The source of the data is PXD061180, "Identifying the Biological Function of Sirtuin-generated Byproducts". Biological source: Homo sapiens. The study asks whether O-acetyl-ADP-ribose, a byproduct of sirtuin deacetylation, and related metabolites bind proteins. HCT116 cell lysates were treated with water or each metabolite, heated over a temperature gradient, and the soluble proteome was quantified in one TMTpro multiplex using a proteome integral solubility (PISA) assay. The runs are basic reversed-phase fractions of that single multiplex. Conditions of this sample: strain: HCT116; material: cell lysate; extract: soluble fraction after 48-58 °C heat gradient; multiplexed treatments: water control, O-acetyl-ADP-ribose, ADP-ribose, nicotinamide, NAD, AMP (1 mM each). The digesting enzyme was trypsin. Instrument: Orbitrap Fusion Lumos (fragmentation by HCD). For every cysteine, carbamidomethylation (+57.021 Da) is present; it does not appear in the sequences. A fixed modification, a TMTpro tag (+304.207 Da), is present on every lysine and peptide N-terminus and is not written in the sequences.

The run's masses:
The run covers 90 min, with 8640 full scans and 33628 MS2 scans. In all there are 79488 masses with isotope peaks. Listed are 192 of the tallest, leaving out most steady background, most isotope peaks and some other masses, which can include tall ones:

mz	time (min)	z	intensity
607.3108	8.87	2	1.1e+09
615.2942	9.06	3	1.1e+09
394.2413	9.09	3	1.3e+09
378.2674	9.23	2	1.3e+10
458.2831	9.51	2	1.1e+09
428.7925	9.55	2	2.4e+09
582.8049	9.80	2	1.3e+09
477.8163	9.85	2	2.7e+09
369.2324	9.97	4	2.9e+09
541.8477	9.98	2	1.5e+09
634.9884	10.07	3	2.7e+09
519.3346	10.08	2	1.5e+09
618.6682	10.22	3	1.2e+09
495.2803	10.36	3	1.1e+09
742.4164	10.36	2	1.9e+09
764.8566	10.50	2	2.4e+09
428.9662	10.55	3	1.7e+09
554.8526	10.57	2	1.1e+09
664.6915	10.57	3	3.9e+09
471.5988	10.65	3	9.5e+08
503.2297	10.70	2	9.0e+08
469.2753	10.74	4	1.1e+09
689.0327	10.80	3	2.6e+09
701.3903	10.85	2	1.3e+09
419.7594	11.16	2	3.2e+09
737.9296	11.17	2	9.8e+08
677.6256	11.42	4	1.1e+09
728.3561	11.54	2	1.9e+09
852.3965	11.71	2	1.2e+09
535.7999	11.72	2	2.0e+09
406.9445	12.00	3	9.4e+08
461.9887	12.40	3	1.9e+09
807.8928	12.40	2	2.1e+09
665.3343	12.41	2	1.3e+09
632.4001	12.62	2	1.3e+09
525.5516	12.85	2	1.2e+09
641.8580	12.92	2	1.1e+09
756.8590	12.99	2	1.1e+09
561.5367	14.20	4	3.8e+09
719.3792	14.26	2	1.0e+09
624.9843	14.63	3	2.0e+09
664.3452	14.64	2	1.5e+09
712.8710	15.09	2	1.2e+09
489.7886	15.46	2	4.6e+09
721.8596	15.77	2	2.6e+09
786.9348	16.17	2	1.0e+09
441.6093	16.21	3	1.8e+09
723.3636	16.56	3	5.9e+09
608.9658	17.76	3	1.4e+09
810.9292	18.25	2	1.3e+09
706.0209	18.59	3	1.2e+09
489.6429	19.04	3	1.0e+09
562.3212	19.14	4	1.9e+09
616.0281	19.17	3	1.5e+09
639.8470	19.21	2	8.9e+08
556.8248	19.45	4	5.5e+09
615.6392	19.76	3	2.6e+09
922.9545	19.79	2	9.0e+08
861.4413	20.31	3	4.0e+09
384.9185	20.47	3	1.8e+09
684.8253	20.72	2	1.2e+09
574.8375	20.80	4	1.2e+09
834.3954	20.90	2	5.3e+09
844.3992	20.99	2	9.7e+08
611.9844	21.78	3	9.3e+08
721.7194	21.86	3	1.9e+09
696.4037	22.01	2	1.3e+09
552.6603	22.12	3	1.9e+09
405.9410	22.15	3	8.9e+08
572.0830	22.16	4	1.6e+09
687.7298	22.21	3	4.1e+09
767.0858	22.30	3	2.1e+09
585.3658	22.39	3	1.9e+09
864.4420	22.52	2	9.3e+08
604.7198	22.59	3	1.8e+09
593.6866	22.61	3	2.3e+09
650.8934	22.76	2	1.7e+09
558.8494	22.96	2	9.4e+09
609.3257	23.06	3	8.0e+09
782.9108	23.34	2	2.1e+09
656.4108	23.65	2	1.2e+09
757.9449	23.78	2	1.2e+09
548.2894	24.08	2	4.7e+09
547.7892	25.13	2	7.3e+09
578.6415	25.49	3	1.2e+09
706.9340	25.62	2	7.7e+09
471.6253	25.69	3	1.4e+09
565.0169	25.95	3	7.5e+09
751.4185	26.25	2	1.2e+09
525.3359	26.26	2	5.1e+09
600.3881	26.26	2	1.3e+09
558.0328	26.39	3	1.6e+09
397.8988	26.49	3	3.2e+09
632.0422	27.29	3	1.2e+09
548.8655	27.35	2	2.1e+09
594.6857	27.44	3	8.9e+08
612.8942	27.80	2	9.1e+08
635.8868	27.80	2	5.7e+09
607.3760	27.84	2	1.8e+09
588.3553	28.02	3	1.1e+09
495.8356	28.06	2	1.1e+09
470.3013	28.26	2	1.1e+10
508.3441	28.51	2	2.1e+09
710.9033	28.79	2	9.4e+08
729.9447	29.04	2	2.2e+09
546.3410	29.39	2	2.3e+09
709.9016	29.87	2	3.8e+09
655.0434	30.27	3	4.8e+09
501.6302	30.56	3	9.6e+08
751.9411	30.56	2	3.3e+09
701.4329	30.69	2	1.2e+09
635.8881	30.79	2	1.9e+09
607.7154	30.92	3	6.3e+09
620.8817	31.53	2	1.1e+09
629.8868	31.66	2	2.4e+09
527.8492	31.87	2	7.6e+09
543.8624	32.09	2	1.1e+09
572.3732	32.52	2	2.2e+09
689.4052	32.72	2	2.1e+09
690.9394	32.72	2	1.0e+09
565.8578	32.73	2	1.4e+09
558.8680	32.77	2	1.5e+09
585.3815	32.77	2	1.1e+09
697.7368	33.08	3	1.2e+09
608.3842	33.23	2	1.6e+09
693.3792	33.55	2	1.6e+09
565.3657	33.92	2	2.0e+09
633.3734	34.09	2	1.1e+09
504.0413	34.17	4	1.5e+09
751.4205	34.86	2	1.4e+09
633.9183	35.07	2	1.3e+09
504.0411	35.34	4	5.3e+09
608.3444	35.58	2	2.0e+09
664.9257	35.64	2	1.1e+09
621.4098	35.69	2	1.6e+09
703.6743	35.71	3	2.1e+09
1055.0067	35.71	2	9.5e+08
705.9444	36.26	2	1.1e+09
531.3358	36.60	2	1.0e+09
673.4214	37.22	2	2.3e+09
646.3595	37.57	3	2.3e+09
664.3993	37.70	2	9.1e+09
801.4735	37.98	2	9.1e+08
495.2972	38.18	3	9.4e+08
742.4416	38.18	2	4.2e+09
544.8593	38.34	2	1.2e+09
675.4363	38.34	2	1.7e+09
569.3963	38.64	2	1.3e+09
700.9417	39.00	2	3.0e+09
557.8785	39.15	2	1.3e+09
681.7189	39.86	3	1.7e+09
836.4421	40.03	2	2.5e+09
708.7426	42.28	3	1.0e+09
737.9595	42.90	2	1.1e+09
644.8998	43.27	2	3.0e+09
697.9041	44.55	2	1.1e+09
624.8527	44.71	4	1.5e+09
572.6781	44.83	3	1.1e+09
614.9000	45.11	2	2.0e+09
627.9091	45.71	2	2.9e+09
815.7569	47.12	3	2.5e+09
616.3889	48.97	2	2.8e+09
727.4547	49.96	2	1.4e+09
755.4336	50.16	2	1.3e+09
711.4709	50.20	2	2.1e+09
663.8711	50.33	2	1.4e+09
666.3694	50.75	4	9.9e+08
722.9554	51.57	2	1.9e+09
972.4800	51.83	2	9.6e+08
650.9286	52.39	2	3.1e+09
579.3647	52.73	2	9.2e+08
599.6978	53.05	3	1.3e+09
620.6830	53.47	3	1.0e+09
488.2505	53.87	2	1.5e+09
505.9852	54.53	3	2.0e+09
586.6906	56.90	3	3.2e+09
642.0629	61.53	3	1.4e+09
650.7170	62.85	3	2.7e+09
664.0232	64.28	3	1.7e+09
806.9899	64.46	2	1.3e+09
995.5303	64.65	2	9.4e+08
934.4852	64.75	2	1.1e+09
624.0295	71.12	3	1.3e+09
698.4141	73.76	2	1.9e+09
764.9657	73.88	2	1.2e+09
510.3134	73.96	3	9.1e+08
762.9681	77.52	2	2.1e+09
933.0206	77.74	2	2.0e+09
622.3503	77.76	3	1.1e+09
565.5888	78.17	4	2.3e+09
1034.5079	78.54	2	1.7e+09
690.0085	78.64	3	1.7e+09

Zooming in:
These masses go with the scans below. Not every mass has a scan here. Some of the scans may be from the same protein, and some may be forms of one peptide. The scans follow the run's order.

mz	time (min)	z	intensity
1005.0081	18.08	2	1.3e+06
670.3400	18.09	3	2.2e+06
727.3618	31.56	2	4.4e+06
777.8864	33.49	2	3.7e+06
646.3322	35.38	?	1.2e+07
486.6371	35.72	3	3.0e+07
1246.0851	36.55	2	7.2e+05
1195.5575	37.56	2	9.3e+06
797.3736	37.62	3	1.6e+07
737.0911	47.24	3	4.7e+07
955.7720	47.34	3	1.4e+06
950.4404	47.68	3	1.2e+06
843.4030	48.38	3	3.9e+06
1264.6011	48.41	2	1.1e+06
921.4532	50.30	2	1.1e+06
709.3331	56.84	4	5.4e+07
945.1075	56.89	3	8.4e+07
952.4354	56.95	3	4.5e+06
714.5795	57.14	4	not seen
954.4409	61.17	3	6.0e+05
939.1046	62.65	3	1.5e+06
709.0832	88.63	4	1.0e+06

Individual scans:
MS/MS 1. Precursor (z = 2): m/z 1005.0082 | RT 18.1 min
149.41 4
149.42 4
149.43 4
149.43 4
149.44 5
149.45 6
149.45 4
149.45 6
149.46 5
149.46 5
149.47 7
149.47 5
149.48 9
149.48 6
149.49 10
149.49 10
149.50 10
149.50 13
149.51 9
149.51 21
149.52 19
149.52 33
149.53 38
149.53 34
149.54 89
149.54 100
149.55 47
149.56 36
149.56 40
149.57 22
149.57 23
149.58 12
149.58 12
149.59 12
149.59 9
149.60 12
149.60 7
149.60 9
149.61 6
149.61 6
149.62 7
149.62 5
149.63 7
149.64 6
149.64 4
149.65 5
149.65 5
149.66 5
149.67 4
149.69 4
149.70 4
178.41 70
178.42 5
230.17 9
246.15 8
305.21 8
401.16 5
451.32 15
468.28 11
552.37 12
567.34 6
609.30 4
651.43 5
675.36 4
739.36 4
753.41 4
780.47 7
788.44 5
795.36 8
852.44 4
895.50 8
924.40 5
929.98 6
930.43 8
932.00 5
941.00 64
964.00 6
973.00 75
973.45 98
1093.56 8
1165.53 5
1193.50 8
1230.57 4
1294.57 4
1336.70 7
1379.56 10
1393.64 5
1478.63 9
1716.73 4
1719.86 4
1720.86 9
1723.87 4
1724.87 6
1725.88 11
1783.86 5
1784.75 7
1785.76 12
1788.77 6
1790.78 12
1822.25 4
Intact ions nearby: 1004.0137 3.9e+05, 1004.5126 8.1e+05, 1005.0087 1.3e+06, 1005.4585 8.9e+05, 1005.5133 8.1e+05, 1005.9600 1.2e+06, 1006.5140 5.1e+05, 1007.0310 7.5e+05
Best candidate: GM(+15.99)ETIM(+15.99)DDEVTK (0.90)
From: Glycerol-3-phosphate acyltransferase 4 (GPAT4, Q86UL3)
Identified fragments:
305.21 → whole tag
451.32 → y1
552.37 → y2
651.43 → y3
675.36 → b4-64
739.36 → b4
780.47 → y4
788.44 → b5-64
852.44 → b5
895.50 → y5
973.00 → precursor-64^2
1093.56 → y7-64
1165.53 → b8-64
1294.57 → b9-64
1393.64 → b10-64

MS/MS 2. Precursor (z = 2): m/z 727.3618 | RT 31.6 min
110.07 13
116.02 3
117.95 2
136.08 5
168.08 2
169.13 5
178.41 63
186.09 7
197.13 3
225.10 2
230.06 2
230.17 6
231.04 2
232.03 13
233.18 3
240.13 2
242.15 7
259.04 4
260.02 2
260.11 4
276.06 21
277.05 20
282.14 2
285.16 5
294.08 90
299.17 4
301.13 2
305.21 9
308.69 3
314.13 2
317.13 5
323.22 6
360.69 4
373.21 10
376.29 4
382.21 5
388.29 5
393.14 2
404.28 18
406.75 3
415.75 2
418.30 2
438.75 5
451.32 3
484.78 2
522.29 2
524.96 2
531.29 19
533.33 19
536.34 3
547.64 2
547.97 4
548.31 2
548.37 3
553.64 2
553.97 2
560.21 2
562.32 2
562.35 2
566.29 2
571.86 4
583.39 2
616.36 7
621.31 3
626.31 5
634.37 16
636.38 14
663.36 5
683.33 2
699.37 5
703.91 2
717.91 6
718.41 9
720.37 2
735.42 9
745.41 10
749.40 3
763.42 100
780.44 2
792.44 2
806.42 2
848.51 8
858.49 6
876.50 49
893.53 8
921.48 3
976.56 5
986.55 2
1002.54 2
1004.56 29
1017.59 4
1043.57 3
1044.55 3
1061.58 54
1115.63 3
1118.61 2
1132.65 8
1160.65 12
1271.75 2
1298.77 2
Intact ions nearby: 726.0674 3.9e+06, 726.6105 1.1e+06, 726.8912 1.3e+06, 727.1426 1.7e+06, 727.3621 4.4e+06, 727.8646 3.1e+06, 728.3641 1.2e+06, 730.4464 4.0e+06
Best candidate: VETELQGVCD (0.99)
From: 14-3-3 protein sigma (SFN, P31947)
Identified fragments:
186.09 → int(QG)
242.15 → int(LQ)
260.11 → int(VC)
276.06 → y2-18
285.16 → int(QGV)
294.08 → y2
299.17 → int(LQG)
305.21 → whole tag
317.13 → int(GVC)
376.29 → a1
393.14 → y3
404.28 → b1
533.33 → b2
560.21 → y5-18
616.36 → b3-18
634.37 → b3
735.42 → a4
745.41 → b4-18
763.42 → b4
848.51 → a5
858.49 → b5-18
876.50 → b5
976.56 → a6
986.55 → b6-18
1004.56 → b6
1043.57 → b7-18
1044.55 → b7-17
1061.58 → b7
1132.65 → a8
1160.65 → b8

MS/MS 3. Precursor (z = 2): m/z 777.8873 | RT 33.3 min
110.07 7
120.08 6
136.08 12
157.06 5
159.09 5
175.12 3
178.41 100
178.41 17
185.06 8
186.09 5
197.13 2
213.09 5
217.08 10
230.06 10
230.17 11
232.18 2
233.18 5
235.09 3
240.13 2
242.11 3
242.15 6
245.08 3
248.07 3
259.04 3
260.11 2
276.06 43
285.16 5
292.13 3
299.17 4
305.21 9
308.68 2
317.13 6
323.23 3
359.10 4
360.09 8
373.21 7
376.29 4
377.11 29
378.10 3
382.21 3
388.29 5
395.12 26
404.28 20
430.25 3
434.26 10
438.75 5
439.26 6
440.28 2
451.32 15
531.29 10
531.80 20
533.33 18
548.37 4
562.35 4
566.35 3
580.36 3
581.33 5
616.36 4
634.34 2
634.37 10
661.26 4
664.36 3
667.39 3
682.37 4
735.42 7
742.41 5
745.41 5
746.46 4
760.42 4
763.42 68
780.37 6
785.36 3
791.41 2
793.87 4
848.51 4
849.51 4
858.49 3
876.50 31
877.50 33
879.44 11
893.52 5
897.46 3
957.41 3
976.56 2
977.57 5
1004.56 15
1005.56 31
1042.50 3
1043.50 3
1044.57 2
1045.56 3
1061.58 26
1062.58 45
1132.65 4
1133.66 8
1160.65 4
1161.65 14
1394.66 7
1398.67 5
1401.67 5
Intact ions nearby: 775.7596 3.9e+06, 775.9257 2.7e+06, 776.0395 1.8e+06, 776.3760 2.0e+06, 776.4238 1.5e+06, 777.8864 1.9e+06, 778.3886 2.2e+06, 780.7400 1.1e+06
Against scan 2, this peptide measures about 101.05 Da heavier. Recurring here: that scan's b1, b2, b3, b4, b5, b6, b7 and b8. Shifted by that mass: scan 2's y2 to 395.12 (y3 here).
Best candidate: VETELQGVCDT (0.99)
From: 14-3-3 protein sigma (SFN, P31947)
Identified fragments:
217.08 → y2-18
235.09 → y2
285.16 → int(QGV)
299.17 → int(LQG)
305.21 → whole tag
317.13 → int(GVC)
376.29 → a1
377.11 → y3-18
395.12 → y3
404.28 → b1
533.33 → b2
616.36 → b3-18
634.37 → b3
661.26 → y6-18
735.42 → a4
745.41 → b4-18
763.42 → b4
848.51 → a5
849.51 → a5 M+1
858.49 → b5-18
876.50 → b5
877.50 → b5 M+1
976.56 → a6
1004.56 → b6
1061.58 → b7
1132.65 → a8
1160.65 → b8

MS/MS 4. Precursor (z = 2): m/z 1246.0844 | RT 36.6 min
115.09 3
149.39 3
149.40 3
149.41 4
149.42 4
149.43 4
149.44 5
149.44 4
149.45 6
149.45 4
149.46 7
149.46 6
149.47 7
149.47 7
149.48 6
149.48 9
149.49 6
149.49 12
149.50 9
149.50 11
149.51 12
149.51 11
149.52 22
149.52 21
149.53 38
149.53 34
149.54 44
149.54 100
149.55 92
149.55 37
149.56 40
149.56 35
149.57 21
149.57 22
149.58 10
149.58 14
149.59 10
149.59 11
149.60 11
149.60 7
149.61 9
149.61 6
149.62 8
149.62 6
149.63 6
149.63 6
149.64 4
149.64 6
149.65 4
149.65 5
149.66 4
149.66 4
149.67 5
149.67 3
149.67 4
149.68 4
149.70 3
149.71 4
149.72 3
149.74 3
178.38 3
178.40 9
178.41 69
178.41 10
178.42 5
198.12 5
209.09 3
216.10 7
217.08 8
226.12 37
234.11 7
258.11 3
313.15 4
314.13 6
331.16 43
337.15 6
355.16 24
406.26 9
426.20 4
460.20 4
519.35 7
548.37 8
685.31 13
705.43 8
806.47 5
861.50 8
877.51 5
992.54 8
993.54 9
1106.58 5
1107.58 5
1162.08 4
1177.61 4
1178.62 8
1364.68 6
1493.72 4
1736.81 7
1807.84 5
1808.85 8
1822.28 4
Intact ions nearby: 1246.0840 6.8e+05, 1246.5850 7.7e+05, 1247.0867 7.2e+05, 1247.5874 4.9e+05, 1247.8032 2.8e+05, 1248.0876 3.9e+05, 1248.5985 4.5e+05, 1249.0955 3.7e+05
Best candidate: TLWTADNAGEEGGEAPQEPQS (0.90)
From: 14-3-3 protein sigma (SFN, P31947)
Identified fragments:
216.10 → y2-18
217.08 → y2-17
234.11 → y2
313.15 → y3-18
314.13 → y3-17
331.16 → y3
406.26 → b1
460.20 → y4
519.35 → b2
685.31 → y6
705.43 → b3
806.47 → b4
877.51 → b5
992.54 → b6
993.54 → b6 M+1
1106.58 → b7
1107.58 → b7 M+1
1177.61 → b8

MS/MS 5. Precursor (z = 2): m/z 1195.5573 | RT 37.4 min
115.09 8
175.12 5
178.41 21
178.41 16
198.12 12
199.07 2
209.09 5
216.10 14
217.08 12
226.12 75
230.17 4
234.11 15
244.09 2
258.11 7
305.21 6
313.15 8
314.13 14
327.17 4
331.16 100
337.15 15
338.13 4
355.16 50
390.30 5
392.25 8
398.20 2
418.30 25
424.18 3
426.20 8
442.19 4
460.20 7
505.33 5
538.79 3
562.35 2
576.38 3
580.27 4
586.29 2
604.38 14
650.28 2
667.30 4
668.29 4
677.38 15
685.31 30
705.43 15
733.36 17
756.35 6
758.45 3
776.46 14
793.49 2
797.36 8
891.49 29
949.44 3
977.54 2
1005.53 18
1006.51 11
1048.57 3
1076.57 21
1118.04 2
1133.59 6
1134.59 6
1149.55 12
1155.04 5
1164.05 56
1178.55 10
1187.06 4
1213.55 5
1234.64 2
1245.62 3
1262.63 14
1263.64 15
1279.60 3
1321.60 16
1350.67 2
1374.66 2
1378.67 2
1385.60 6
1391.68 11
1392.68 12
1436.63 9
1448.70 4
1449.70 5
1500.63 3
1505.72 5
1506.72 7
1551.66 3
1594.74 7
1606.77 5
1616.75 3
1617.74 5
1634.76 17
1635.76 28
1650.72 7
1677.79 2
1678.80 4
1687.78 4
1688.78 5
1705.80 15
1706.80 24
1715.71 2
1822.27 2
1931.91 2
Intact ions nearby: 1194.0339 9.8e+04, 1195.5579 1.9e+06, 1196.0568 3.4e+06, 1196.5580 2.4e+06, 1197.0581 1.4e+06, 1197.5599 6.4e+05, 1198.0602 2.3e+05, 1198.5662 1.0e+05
Relative to scan 4, this peptide measures about 101.05 Da lighter. Recurring here: scan 4's y2, y3, y4 and y6. Shifted by that mass: scan 4's b2 to 418.30 (b1 here), b3 to 604.38 (b2 here), b4 to 705.43 (b3 here), b5 to 776.46 (b4 here), b6 to 891.49 (b5 here).
Best candidate: LWTADNAGEEGGEAPQEPQS (0.99)
From: 14-3-3 protein sigma (SFN, P31947)
Identified fragments:
198.12 → int(PQ-28)
216.10 → y2-18
217.08 → y2-17
226.12 → int(PQ)
234.11 → y2
244.09 → int(EGG)
258.11 → int(QE)
305.21 → whole tag
313.15 → y3-18
314.13 → y3-17
331.16 → y3
337.15 → int(PQE-18)
355.16 → int(PQE)
390.30 → a1
418.30 → b1
426.20 → int(EAPQ)
442.19 → y4-18
460.20 → y4
576.38 → a2
580.27 → int(PQEPQ)
604.38 → b2
667.30 → y6-18
668.29 → y6-17
685.31 → y6
705.43 → b3
756.35 → y7
758.45 → b4-18
776.46 → b4
891.49 → b5
977.54 → a6
1005.53 → b6
1048.57 → a7
1076.57 → b7
1133.59 → b8
1134.59 → b8 M+1
1234.64 → a9
1245.62 → b9-17
1262.63 → b9
1263.64 → b9 M+1
1374.66 → b10-17
1391.68 → b10
1392.68 → b10 M+1
1448.70 → b11
1449.70 → b11 M+1
1505.72 → b12
1506.72 → b12 M+1
1606.77 → a13
1616.75 → b13-18
1617.74 → b13-17
1634.76 → b13
1635.76 → b13 M+1
1677.79 → a14
1678.80 → a14 M+1
1687.78 → b14-18
1688.78 → b14-17
1705.80 → b14
1706.80 → b14 M+1

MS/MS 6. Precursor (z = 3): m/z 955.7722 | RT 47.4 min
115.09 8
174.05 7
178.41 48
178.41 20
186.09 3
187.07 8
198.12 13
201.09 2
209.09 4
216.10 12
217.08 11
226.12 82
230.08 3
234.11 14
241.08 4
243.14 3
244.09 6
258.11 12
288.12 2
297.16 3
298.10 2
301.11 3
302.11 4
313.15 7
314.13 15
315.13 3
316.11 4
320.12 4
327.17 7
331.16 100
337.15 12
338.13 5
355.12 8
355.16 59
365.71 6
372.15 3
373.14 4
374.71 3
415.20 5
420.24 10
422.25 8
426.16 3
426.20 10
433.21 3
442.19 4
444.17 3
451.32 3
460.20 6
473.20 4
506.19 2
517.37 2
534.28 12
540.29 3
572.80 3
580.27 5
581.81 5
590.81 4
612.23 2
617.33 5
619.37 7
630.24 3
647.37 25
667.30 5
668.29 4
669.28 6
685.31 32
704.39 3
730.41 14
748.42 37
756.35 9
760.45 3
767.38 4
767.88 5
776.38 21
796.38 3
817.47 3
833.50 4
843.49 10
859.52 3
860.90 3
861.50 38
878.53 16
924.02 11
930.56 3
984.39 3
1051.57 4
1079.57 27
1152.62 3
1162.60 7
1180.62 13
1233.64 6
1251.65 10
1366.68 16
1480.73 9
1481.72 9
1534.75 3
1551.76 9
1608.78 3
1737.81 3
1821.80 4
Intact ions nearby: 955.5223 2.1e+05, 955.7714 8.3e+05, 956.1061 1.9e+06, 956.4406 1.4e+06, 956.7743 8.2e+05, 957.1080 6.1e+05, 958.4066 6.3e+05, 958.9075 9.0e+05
Against scan 4, the neutral mass is about 374.14 Da heavier. Shared peaks include that scan's y2, y3, y4 and y6. Shifted by that mass: scan 4's b3 to 1079.57 (b6 here), b4 to 1180.62 (b7 here), b5 to 1251.65 (b8 here), b6 to 1366.68 (b9 here), b7 to 1480.73 (b10 here).
Best candidate: DNLTLW(+31.99)TADNAGEEGGEAPQEPQS (0.90)
From: 14-3-3 protein sigma (SFN, P31947)
Identified fragments:
186.09 → int(NA)
187.07 → int(AD)
198.12 → int(PQ-28)
201.09 → int(EA)
216.10 → y2-18
217.08 → y2-17
226.12 → int(PQ)
230.08 → int(DN)
234.11 → y2
244.09 → int(EGG)
258.11 → int(QE)
288.12 → int(TAD)
297.16 → int(APQ)
298.10 → int(GEE-18)
301.11 → int(ADN)
302.11 → int(W(+31.99)T-18)
313.15 → y3-18
314.13 → y3-17
315.13 → int(GGEA)
316.11 → int(GEE)
320.12 → int(W(+31.99)T)
331.16 → y3
337.15 → int(PQE-18)
355.16 → int(PQE)
372.15 → int(ADNA)
373.14 → int(GEEG)
415.20 → int(TLW(+31.99)-18)
420.24 → b1
426.20 → int(EAPQ)
433.21 → int(TLW(+31.99))
442.19 → y4-18
460.20 → y4
506.19 → int(W(+31.99)TAD)
534.28 → b2
580.27 → int(PQEPQ)
619.37 → a3
647.37 → b3
667.30 → y6-18
668.29 → y6-17
685.31 → y6
730.41 → b4-18
748.42 → b4
756.35 → y7
833.50 → a5
843.49 → b5-18
861.50 → b5
1051.57 → a6
1079.57 → b6
1152.62 → a7
1162.60 → b7-18
1180.62 → b7
1233.64 → b8-18
1251.65 → b8
1366.68 → b9
1480.73 → b10
1481.72 → b10 M+1
1534.75 → b11-17
1551.76 → b11
1608.78 → b12
1737.81 → b13

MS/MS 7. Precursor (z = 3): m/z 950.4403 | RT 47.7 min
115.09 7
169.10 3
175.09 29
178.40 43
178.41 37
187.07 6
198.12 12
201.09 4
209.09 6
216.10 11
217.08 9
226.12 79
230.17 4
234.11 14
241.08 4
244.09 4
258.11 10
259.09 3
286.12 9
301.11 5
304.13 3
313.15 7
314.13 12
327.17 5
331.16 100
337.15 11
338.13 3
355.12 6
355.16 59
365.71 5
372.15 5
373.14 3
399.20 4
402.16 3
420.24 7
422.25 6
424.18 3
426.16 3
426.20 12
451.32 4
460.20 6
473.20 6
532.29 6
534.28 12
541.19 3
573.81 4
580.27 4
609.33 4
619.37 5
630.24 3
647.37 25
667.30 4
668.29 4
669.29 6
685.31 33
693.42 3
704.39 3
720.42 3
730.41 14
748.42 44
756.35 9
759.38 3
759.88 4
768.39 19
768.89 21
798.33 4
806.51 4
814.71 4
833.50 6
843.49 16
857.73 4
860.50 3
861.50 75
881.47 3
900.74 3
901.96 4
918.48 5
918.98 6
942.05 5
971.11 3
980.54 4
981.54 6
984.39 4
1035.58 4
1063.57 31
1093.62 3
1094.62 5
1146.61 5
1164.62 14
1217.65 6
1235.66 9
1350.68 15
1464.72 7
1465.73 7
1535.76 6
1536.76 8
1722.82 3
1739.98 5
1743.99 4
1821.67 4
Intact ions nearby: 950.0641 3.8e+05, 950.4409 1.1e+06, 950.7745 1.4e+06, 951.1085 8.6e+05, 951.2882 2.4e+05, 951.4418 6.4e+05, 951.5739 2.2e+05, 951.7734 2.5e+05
Relative to scan 6, the neutral mass is about 16.00 Da lighter. Shared peaks include that scan's b3, b4, b5, y2, y3, y4, y6 and y7. Moved by the same mass: scan 6's b6 to 1063.57, b7 to 1164.62, b8 to 1235.66, b9 to 1350.68, b10 to 1464.72.
Best candidate: DNLTLW(+15.99)TADNAGEEGGEAPQEPQS (0.90)
From: 14-3-3 protein sigma (SFN, P31947)
Identified fragments:
169.10 → int(AP)
187.07 → int(AD)
198.12 → int(PQ-28)
201.09 → int(EA)
216.10 → y2-18
217.08 → y2-17
226.12 → int(PQ)
234.11 → y2
241.08 → int(EE-18)
244.09 → int(EGG)
258.11 → int(QE)
259.09 → int(EE)
286.12 → int(W(+15.99)T-18)
301.11 → int(ADN)
304.13 → int(W(+15.99)T)
313.15 → y3-18
314.13 → y3-17
331.16 → y3
337.15 → int(PQE-18)
355.16 → int(PQE)
372.15 → int(ADNA)
373.14 → int(GEEG)
402.16 → int(TADN)
420.24 → b1
426.20 → int(EAPQ)
460.20 → y4
534.28 → b2
580.27 → int(PQEPQ)
619.37 → a3
647.37 → b3
667.30 → y6-18
668.29 → y6-17
685.31 → y6
720.42 → a4
730.41 → b4-18
748.42 → b4
756.35 → y7
833.50 → a5
843.49 → b5-18
861.50 → b5
1035.58 → a6
1063.57 → b6
1146.61 → b7-18
1164.62 → b7
1217.65 → b8-18
1235.66 → b8
1350.68 → b9
1464.72 → b10
1465.73 → b10 M+1
1535.76 → b11
1536.76 → b11 M+1

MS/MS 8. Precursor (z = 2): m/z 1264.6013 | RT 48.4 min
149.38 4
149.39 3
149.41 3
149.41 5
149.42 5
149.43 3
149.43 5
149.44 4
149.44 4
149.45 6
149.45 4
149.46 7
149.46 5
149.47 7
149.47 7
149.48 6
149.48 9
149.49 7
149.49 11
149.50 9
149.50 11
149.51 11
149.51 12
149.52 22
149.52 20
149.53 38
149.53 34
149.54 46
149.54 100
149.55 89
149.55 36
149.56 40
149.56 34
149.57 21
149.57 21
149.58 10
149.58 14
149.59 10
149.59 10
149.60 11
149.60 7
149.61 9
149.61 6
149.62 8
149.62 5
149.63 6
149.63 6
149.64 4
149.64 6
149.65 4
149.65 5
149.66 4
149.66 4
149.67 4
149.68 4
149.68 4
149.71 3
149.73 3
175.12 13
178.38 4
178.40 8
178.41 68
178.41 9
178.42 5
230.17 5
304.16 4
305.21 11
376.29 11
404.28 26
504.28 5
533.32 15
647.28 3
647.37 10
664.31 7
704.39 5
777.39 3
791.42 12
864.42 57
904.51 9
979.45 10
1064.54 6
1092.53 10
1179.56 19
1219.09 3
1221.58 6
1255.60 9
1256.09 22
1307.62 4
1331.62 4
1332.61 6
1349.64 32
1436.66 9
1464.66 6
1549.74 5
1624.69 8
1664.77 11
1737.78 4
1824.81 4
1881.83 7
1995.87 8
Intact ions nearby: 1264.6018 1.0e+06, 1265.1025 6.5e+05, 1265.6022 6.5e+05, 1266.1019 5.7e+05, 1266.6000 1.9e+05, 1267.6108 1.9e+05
Best candidate: VENGSLCDQEIDSICSIER (0.99)
From: Phosphatidylinositol 3,4,5-trisphosphate 3-phosphatase and dual-specificity protein phosphatase PTEN (PTEN, P60484)
Identified fragments:
175.12 → y1
304.16 → y2
305.21 → whole tag
376.29 → a1
404.28 → b1
504.28 → y4
533.32 → b2
647.28 → y5-17
647.37 → b3
664.31 → y5
704.39 → b4
777.39 → y6
791.42 → b5
864.42 → y7
904.51 → b6
979.45 → y8
1064.54 → b7
1092.53 → y9
1179.56 → b8
1221.58 → y10
1255.60 → precursor-18^2
1256.09 → precursor-17^2
1307.62 → b9
1331.62 → y11-18
1332.61 → y11-17
1349.64 → y11
1436.66 → b10
1464.66 → y12
1549.74 → b11
1624.69 → y13
1664.77 → b12
1737.78 → y14
1824.81 → y15
1881.83 → y16
1995.87 → y17

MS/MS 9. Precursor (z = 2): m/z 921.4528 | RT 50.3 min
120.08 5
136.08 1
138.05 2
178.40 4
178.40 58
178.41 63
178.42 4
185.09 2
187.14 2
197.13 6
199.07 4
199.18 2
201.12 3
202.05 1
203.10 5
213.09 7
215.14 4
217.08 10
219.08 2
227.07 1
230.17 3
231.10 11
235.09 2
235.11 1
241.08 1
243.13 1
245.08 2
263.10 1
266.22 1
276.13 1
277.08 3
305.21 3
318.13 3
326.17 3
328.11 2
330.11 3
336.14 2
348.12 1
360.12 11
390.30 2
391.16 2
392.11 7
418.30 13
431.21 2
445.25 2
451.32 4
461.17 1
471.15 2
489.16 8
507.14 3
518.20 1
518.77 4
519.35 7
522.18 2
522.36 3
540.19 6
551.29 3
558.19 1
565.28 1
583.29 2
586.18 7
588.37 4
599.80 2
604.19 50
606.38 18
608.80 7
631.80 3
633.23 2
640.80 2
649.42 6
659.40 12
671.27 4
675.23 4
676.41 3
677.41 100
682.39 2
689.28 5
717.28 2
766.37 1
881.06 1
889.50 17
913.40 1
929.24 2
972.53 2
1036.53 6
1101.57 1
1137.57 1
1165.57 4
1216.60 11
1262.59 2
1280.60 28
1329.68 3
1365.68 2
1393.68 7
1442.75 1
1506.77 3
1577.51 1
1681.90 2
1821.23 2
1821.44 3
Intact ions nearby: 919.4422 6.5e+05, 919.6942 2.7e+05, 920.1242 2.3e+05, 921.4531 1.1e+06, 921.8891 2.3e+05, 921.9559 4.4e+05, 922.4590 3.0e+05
Best candidate: ITSAPDM(+15.99)EDILTES (0.99)
From: Translin-associated protein X (TSNAX, Q99598)
Identified fragments:
217.08 → y2-18
235.09 → y2
305.21 → whole tag
318.13 → y3-18
336.14 → y3
360.12 → int(PDM(+15.99))
390.30 → a1
392.11 → int(DM(+15.99)E)
418.30 → b1
431.21 → y4-18
489.16 → int(PDM(+15.99)E)
507.14 → int(DM(+15.99)ED)
519.35 → b2
588.37 → b3-18
604.19 → int(PDM(+15.99)ED)
606.38 → b3
649.42 → a4
659.40 → b4-18
677.41 → b4
717.28 → int(PDM(+15.99)EDI)
889.50 → b6
972.53 → b7-64
1036.53 → b7
1101.57 → b8-64
1165.57 → b8
1216.60 → b9-64
1262.59 → b9-18
1280.60 → b9
1329.68 → b10-64
1365.68 → a10
1393.68 → b10
1506.77 → b11

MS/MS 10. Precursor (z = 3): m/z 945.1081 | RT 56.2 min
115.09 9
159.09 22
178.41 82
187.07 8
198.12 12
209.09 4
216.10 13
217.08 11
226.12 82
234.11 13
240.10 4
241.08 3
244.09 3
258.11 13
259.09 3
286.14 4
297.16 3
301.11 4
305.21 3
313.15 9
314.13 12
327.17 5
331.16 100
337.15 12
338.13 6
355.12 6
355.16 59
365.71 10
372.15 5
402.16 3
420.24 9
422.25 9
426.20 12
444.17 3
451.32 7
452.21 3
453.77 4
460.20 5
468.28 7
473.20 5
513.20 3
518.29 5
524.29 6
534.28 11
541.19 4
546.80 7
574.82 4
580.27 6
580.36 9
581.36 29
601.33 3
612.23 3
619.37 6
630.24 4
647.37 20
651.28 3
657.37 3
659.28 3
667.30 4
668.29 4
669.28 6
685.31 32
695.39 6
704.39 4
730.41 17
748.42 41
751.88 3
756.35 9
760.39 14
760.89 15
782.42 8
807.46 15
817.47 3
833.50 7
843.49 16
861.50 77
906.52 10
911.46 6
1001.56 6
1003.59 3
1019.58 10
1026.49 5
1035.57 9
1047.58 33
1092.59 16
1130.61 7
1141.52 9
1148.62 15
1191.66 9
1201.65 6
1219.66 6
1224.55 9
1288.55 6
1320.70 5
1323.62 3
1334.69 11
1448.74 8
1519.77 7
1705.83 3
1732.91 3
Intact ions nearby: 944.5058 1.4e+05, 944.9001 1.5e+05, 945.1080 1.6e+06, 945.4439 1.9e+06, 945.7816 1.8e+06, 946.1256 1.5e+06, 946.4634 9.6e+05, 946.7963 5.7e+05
Compared with scan 7, this peptide measures about 16.00 Da lighter. The peaks in common include scan 7's b3, b4, b5, y2, y3, y4, y6 and y7. Shifted by that mass: scan 7's b6 to 1047.58, b7 to 1148.62, b8 to 1219.66, b9 to 1334.69, b10 to 1448.74.
Best candidate: DNLTLWTADNAGEEGGEAPQEPQS (0.99)
From: 14-3-3 protein sigma (SFN, P31947)
Identified fragments:
159.09 → imm. W
187.07 → int(AD)
198.12 → int(PQ-28)
216.10 → y2-18
217.08 → y2-17
226.12 → int(PQ)
234.11 → y2
240.10 → int(QE-18)
241.08 → int(EE-18)
244.09 → int(EGG)
258.11 → int(QE)
259.09 → int(EE)
297.16 → int(APQ)
301.11 → int(ADN)
305.21 → whole tag
313.15 → y3-18
314.13 → y3-17
331.16 → y3
337.15 → int(PQE-18)
355.16 → int(PQE)
372.15 → int(ADNA)
402.16 → int(TADN)
420.24 → b1
426.20 → int(EAPQ)
452.21 → int(PQEP)
460.20 → y4
534.28 → b2
580.27 → int(PQEPQ)
619.37 → a3
647.37 → b3
667.30 → y6-18
668.29 → y6-17
685.31 → y6
730.41 → b4-18
748.42 → b4
756.35 → y7
833.50 → a5
843.49 → b5-18
861.50 → b5
1019.58 → a6
1047.58 → b6
1130.61 → b7-18
1148.62 → b7
1201.65 → b8-18
1219.66 → b8
1334.69 → b9
1448.74 → b10
1519.77 → b11
1705.83 → b13

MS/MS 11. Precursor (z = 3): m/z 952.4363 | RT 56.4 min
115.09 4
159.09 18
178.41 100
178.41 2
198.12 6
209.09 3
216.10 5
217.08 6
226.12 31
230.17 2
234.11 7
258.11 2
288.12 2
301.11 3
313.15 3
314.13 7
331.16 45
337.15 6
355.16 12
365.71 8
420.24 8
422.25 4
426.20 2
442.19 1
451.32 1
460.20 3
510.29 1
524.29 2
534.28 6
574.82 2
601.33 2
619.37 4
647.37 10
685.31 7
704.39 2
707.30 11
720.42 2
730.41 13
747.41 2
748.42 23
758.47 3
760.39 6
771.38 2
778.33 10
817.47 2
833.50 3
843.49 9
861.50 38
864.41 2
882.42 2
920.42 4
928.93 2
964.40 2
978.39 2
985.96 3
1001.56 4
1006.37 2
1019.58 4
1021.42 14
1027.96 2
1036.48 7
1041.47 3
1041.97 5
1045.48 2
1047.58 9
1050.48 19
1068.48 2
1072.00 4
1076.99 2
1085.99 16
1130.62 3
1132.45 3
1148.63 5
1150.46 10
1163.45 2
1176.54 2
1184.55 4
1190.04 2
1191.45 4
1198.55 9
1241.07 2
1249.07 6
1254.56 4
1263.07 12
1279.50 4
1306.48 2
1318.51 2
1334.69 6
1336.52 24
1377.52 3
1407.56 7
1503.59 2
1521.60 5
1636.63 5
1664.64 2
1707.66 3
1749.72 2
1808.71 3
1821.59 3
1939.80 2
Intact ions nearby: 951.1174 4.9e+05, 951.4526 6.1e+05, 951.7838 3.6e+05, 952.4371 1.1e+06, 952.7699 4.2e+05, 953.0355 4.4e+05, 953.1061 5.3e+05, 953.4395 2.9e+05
Best candidate: unidentified

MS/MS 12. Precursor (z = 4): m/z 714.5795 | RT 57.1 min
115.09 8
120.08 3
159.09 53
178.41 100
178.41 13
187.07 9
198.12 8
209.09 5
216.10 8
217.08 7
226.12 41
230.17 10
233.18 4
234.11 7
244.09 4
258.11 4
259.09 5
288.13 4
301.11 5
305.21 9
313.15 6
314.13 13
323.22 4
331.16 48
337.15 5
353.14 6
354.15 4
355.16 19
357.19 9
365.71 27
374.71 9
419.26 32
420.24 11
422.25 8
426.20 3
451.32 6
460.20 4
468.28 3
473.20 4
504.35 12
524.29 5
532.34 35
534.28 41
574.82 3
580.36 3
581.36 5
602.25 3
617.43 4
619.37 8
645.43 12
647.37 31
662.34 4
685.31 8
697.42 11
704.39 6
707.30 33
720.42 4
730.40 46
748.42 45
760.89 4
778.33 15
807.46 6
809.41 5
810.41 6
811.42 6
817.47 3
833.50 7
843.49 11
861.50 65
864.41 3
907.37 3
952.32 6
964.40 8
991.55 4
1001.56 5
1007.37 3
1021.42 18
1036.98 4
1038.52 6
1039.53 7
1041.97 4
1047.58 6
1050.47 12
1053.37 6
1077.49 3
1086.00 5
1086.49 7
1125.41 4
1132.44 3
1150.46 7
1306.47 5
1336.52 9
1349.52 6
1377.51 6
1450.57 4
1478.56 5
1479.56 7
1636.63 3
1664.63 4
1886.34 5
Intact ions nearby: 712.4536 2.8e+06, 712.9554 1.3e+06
Relative to scan 10, the neutral mass is about 21.99 Da heavier. The peaks in common include scan 10's b3, b4, b5, b6, y2, y3, y4 and y6.
Best candidate: DNLTLWTADNAGEEGGEAPQEPQS + a sodium ion in place of a proton (+21.982 Da) (site open) (0.90)
From: 14-3-3 protein sigma (SFN, P31947)
Identified fragments:
159.09 → imm. W
187.07 → int(AD)
198.12 → int(PQ-28)
216.10 → y2-18
217.08 → y2-17
226.12 → int(PQ)
234.11 → y2
244.09 → int(EGG)
258.11 → int(QE)
259.09 → int(EE)
288.13 → int(WT)
301.11 → int(ADN)
305.21 → whole tag
313.15 → y3-18
314.13 → y3-17
331.16 → y3
337.15 → int(PQE-18)
355.16 → int(PQE)
420.24 → b1
426.20 → int(APQE)
460.20 → y4
534.28 → b2
619.37 → a3
647.37 → b3
685.31 → y6
720.42 → a4
730.40 → b4-18
748.42 → b4
833.50 → a5
843.49 → b5-18
861.50 → b5
907.37 → y8
964.40 → y9
1021.42 → y10
1047.58 → b6
1132.44 → y11-18
1150.46 → y11
1336.52 → y13
1636.63 → y16

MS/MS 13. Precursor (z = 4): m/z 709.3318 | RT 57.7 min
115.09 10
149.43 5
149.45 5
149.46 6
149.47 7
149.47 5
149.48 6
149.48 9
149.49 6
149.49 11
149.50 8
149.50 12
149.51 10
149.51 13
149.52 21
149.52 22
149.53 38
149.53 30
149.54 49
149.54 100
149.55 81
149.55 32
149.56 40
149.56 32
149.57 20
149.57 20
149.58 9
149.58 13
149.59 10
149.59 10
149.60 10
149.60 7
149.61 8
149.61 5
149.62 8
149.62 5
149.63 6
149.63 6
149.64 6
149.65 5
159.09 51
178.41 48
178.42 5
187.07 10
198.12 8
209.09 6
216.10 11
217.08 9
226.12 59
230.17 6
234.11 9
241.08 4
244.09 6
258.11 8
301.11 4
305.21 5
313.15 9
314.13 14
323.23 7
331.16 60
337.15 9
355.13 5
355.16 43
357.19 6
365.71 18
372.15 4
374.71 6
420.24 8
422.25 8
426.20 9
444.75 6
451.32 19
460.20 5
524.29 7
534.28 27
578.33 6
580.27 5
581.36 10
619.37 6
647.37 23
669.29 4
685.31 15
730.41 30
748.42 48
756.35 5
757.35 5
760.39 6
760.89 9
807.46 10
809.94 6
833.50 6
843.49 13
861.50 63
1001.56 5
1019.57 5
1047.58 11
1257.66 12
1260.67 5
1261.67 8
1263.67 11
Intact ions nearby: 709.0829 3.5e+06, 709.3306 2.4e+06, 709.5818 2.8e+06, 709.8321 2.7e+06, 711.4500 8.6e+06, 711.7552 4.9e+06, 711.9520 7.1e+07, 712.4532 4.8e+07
Best candidate: DNLTLWTADNAGEEGGEAPQEPQS picked at isotope +1 (0.85)
From: 14-3-3 protein sigma (SFN, P31947)
Identified fragments:
159.09 → imm. W
216.10 → y2-18
217.08 → y2-17
234.11 → y2
244.09 → int(EGG)
258.11 → int(AGE)
301.11 → int(ADN)
305.21 → whole tag
313.15 → y3-18
314.13 → y3-17
331.16 → y3
337.15 → int(PQE-18)
355.16 → int(PQE)
372.15 → int(ADNA)
420.24 → b1
426.20 → int(EAPQ)
460.20 → y4
534.28 → b2
580.27 → int(PQEPQ)
619.37 → a3
647.37 → b3
685.31 → y6
730.41 → b4-18
748.42 → b4
756.35 → y7
757.35 → y7 M+1
833.50 → a5
843.49 → b5-18
861.50 → b5
1047.58 → b6

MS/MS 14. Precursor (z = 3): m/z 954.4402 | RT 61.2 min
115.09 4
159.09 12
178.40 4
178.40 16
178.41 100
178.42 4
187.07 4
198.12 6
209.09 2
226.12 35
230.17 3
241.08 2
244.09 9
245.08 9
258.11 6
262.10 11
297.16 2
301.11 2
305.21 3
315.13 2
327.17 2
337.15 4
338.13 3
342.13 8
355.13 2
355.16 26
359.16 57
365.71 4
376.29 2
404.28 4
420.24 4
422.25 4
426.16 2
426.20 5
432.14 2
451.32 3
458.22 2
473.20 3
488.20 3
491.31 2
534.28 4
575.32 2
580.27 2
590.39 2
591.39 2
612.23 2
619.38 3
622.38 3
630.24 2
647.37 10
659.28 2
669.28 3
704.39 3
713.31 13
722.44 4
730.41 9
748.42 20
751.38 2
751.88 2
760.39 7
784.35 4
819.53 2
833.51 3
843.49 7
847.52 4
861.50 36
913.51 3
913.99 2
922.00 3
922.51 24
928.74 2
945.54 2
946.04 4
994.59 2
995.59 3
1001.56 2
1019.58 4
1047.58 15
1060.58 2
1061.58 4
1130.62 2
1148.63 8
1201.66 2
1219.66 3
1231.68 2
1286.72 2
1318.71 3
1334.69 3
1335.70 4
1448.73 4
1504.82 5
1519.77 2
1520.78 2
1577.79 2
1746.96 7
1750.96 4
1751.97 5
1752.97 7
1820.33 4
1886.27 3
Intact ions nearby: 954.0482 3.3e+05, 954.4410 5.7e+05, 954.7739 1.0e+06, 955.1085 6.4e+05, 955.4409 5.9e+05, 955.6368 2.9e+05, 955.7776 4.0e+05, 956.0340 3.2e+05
Against scan 10, this peptide measures about 28.00 Da heavier. Recurring here: that scan's b4, b5, b6, b7, b8, b9, b10 and b11. Moved by the same mass: scan 10's y2 to 262.10, y3 to 359.16, y4 to 488.20, y6 to 713.31, y7 to 784.35.
Best candidate: DNLTLWTADNAGEEGGEAPQEPQS(+27.99) (0.90)
From: 14-3-3 protein sigma (SFN, P31947)
Identified fragments:
159.09 → imm. W
244.09 → y2-18
245.08 → y2-17
258.11 → int(AGE)
262.10 → y2
297.16 → int(APQ)
301.11 → int(ADN)
305.21 → whole tag
315.13 → int(GGEA)
337.15 → int(PQE-18)
342.13 → y3-17
355.16 → int(PQE)
359.16 → y3
420.24 → b1
426.20 → int(EAPQ)
488.20 → y4
534.28 → b2
580.27 → int(PQEPQ)
619.38 → a3
647.37 → b3
713.31 → y6
730.41 → b4-18
748.42 → b4
784.35 → y7
833.51 → a5
843.49 → b5-18
861.50 → b5
1019.58 → a6
1047.58 → b6
1130.62 → b7-18
1148.63 → b7
1201.66 → b8-18
1219.66 → b8
1334.69 → b9
1335.70 → b9 M+1
1448.73 → b10
1519.77 → b11
1520.78 → b11 M+1

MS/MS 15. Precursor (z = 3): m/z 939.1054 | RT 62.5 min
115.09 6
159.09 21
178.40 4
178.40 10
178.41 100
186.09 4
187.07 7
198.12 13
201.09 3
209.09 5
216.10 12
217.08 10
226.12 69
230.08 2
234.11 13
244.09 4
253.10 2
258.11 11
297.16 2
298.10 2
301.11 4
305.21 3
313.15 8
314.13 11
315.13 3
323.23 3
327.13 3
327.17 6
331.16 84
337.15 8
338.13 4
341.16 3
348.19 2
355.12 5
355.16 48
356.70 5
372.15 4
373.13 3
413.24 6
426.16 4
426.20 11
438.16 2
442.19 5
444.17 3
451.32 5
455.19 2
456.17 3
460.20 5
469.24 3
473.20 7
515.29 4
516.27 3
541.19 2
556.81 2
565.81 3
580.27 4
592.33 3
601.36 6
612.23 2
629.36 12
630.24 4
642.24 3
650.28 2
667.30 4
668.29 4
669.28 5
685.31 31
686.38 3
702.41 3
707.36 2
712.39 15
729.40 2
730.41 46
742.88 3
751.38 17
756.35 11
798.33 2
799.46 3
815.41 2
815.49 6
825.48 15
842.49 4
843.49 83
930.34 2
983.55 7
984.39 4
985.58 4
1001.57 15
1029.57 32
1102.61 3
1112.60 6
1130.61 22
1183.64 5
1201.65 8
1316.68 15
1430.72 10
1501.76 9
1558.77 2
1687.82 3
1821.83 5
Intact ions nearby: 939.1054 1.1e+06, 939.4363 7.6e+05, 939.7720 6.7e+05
Relative to scan 10, the neutral mass is about 18.01 Da lighter. Recurring here: that scan's y2, y3, y4, y6 and y7. Moved by the same mass: that scan's b2 to 516.27, b3 to 629.36, b4 to 730.41, b5 to 843.49, b6 to 1029.57.
Best candidate: D(-18.01)NLTLWTADNAGEEGGEAPQEPQS (0.85)
From: 14-3-3 protein sigma (SFN, P31947)
Identified fragments:
159.09 → imm. W
186.09 → int(NA)
187.07 → int(AD)
198.12 → int(PQ-28)
201.09 → int(EA)
216.10 → y2-18
217.08 → y2-17
226.12 → int(PQ)
230.08 → int(DN)
234.11 → y2
244.09 → int(EGG)
258.11 → int(QE)
297.16 → int(APQ)
301.11 → int(ADN)
305.21 → whole tag
313.15 → y3-18
314.13 → y3-17
315.13 → int(GGEA)
331.16 → y3
337.15 → int(PQE-18)
355.16 → int(PQE)
372.15 → int(ADNA)
373.13 → int(GEEG)
426.20 → int(EAPQ)
442.19 → y4-18
460.20 → y4
516.27 → b2
580.27 → int(PQEPQ)
601.36 → a3
629.36 → b3
667.30 → y6-18
668.29 → y6-17
685.31 → y6
702.41 → a4
712.39 → b4-18
730.41 → b4
756.35 → y7
815.49 → a5
825.48 → b5-18
843.49 → b5
1001.57 → a6
1029.57 → b6
1102.61 → a7
1112.60 → b7-18
1130.61 → b7
1183.64 → b8-18
1201.65 → b8
1316.68 → b9
1430.72 → b10
1501.76 → b11
1558.77 → b12
1687.82 → b13

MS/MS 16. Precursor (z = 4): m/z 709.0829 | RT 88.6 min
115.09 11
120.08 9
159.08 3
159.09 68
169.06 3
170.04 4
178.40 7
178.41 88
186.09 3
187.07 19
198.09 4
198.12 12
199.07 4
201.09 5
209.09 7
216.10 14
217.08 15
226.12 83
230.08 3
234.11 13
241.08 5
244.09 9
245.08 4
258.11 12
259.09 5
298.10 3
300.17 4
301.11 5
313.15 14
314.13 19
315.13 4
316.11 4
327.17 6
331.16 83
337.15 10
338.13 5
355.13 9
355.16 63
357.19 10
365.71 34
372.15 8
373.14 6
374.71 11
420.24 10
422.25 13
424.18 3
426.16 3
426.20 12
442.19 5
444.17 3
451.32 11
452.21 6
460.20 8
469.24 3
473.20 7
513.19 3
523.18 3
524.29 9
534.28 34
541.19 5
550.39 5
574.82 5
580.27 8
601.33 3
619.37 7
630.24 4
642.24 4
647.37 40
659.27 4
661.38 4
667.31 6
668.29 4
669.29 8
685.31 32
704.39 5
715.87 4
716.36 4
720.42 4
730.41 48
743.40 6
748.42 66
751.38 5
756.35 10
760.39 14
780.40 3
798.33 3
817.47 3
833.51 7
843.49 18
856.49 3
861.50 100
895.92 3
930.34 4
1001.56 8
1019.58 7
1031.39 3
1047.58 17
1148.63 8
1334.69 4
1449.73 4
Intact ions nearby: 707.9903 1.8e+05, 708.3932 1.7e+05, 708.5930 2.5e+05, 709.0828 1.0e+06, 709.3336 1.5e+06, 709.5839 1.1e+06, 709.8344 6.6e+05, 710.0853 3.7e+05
Same neutral mass as scan 10, in a different charge state, but 32 min later. Shared peaks include that scan's b6, b7, b9, y2, y3, y4, y6 and y7.
Best candidate: DNLTLWTADNAGEEGGEAPQEPQS (0.99)
From: 14-3-3 protein sigma (SFN, P31947)
Identified fragments:
159.08 → int(AD-28)
159.09 → imm. W
186.09 → int(NA)
187.07 → int(AD)
198.12 → int(PQ-28)
201.09 → int(EA)
216.10 → y2-18
217.08 → y2-17
226.12 → int(PQ)
230.08 → int(DN)
234.11 → y2
241.08 → int(EE-18)
244.09 → int(EGG)
258.11 → int(QE)
259.09 → int(EE)
298.10 → int(GEE-18)
300.17 → int(LW)
301.11 → int(ADN)
313.15 → y3-18
314.13 → y3-17
315.13 → int(GGEA)
316.11 → int(GEE)
331.16 → y3
337.15 → int(PQE-18)
355.16 → int(PQE)
372.15 → int(ADNA)
373.14 → int(GEEG)
420.24 → b1
426.20 → int(EAPQ)
442.19 → y4-18
452.21 → int(PQEP)
460.20 → y4
534.28 → b2
580.27 → int(PQEPQ)
619.37 → a3
647.37 → b3
667.31 → y6-18
668.29 → y6-17
685.31 → y6
720.42 → a4
730.41 → b4-18
748.42 → b4
756.35 → y7
833.51 → a5
843.49 → b5-18
861.50 → b5
1019.58 → a6
1047.58 → b6
1148.63 → b7
1334.69 → b9

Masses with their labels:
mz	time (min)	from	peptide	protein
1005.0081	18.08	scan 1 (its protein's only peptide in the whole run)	GM(+15.99)ETIM(+15.99)DDEVTK	GPAT4 (rests on one peptide)
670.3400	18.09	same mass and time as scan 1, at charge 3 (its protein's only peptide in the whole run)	GM(+15.99)ETIM(+15.99)DDEVTK	GPAT4 (rests on one peptide)
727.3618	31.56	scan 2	VETELQGVCD	SFN
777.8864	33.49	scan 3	VETELQGVCDT	SFN
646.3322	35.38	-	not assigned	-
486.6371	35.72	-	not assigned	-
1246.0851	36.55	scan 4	TLWTADNAGEEGGEAPQEPQS	SFN
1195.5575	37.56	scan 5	LWTADNAGEEGGEAPQEPQS	SFN
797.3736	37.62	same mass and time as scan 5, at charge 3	LWTADNAGEEGGEAPQEPQS	SFN
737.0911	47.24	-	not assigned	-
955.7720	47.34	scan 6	DNLTLW(+31.99)TADNAGEEGGEAPQEPQS	SFN
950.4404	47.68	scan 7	DNLTLW(+15.99)TADNAGEEGGEAPQEPQS	SFN
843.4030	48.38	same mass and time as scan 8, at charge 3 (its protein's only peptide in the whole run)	VENGSLCDQEIDSICSIER	PTEN (rests on one peptide)
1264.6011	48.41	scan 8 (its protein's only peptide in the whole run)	VENGSLCDQEIDSICSIER	PTEN (rests on one peptide)
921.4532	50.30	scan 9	ITSAPDM(+15.99)EDILTES	TSNAX
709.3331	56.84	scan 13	DNLTLWTADNAGEEGGEAPQEPQS picked at isotope +1	SFN
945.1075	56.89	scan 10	DNLTLWTADNAGEEGGEAPQEPQS	SFN
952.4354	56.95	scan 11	not assigned	-
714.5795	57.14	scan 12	DNLTLWTADNAGEEGGEAPQEPQS + a sodium ion in place of a proton (+21.982 Da) (site open)	SFN
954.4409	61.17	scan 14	DNLTLWTADNAGEEGGEAPQEPQS(+27.99)	SFN
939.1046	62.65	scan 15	D(-18.01)NLTLWTADNAGEEGGEAPQEPQS	SFN
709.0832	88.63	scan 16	DNLTLWTADNAGEEGGEAPQEPQS	SFN

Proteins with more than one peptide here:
- Scans 2, 3, 4, 5, 6, 7, 10, 12, 13, 14, 15 and 16: 5 peptides of 14-3-3 protein sigma (SFN, P31947). These scans cover residues 88-98 and 225-248 of its 248 residues.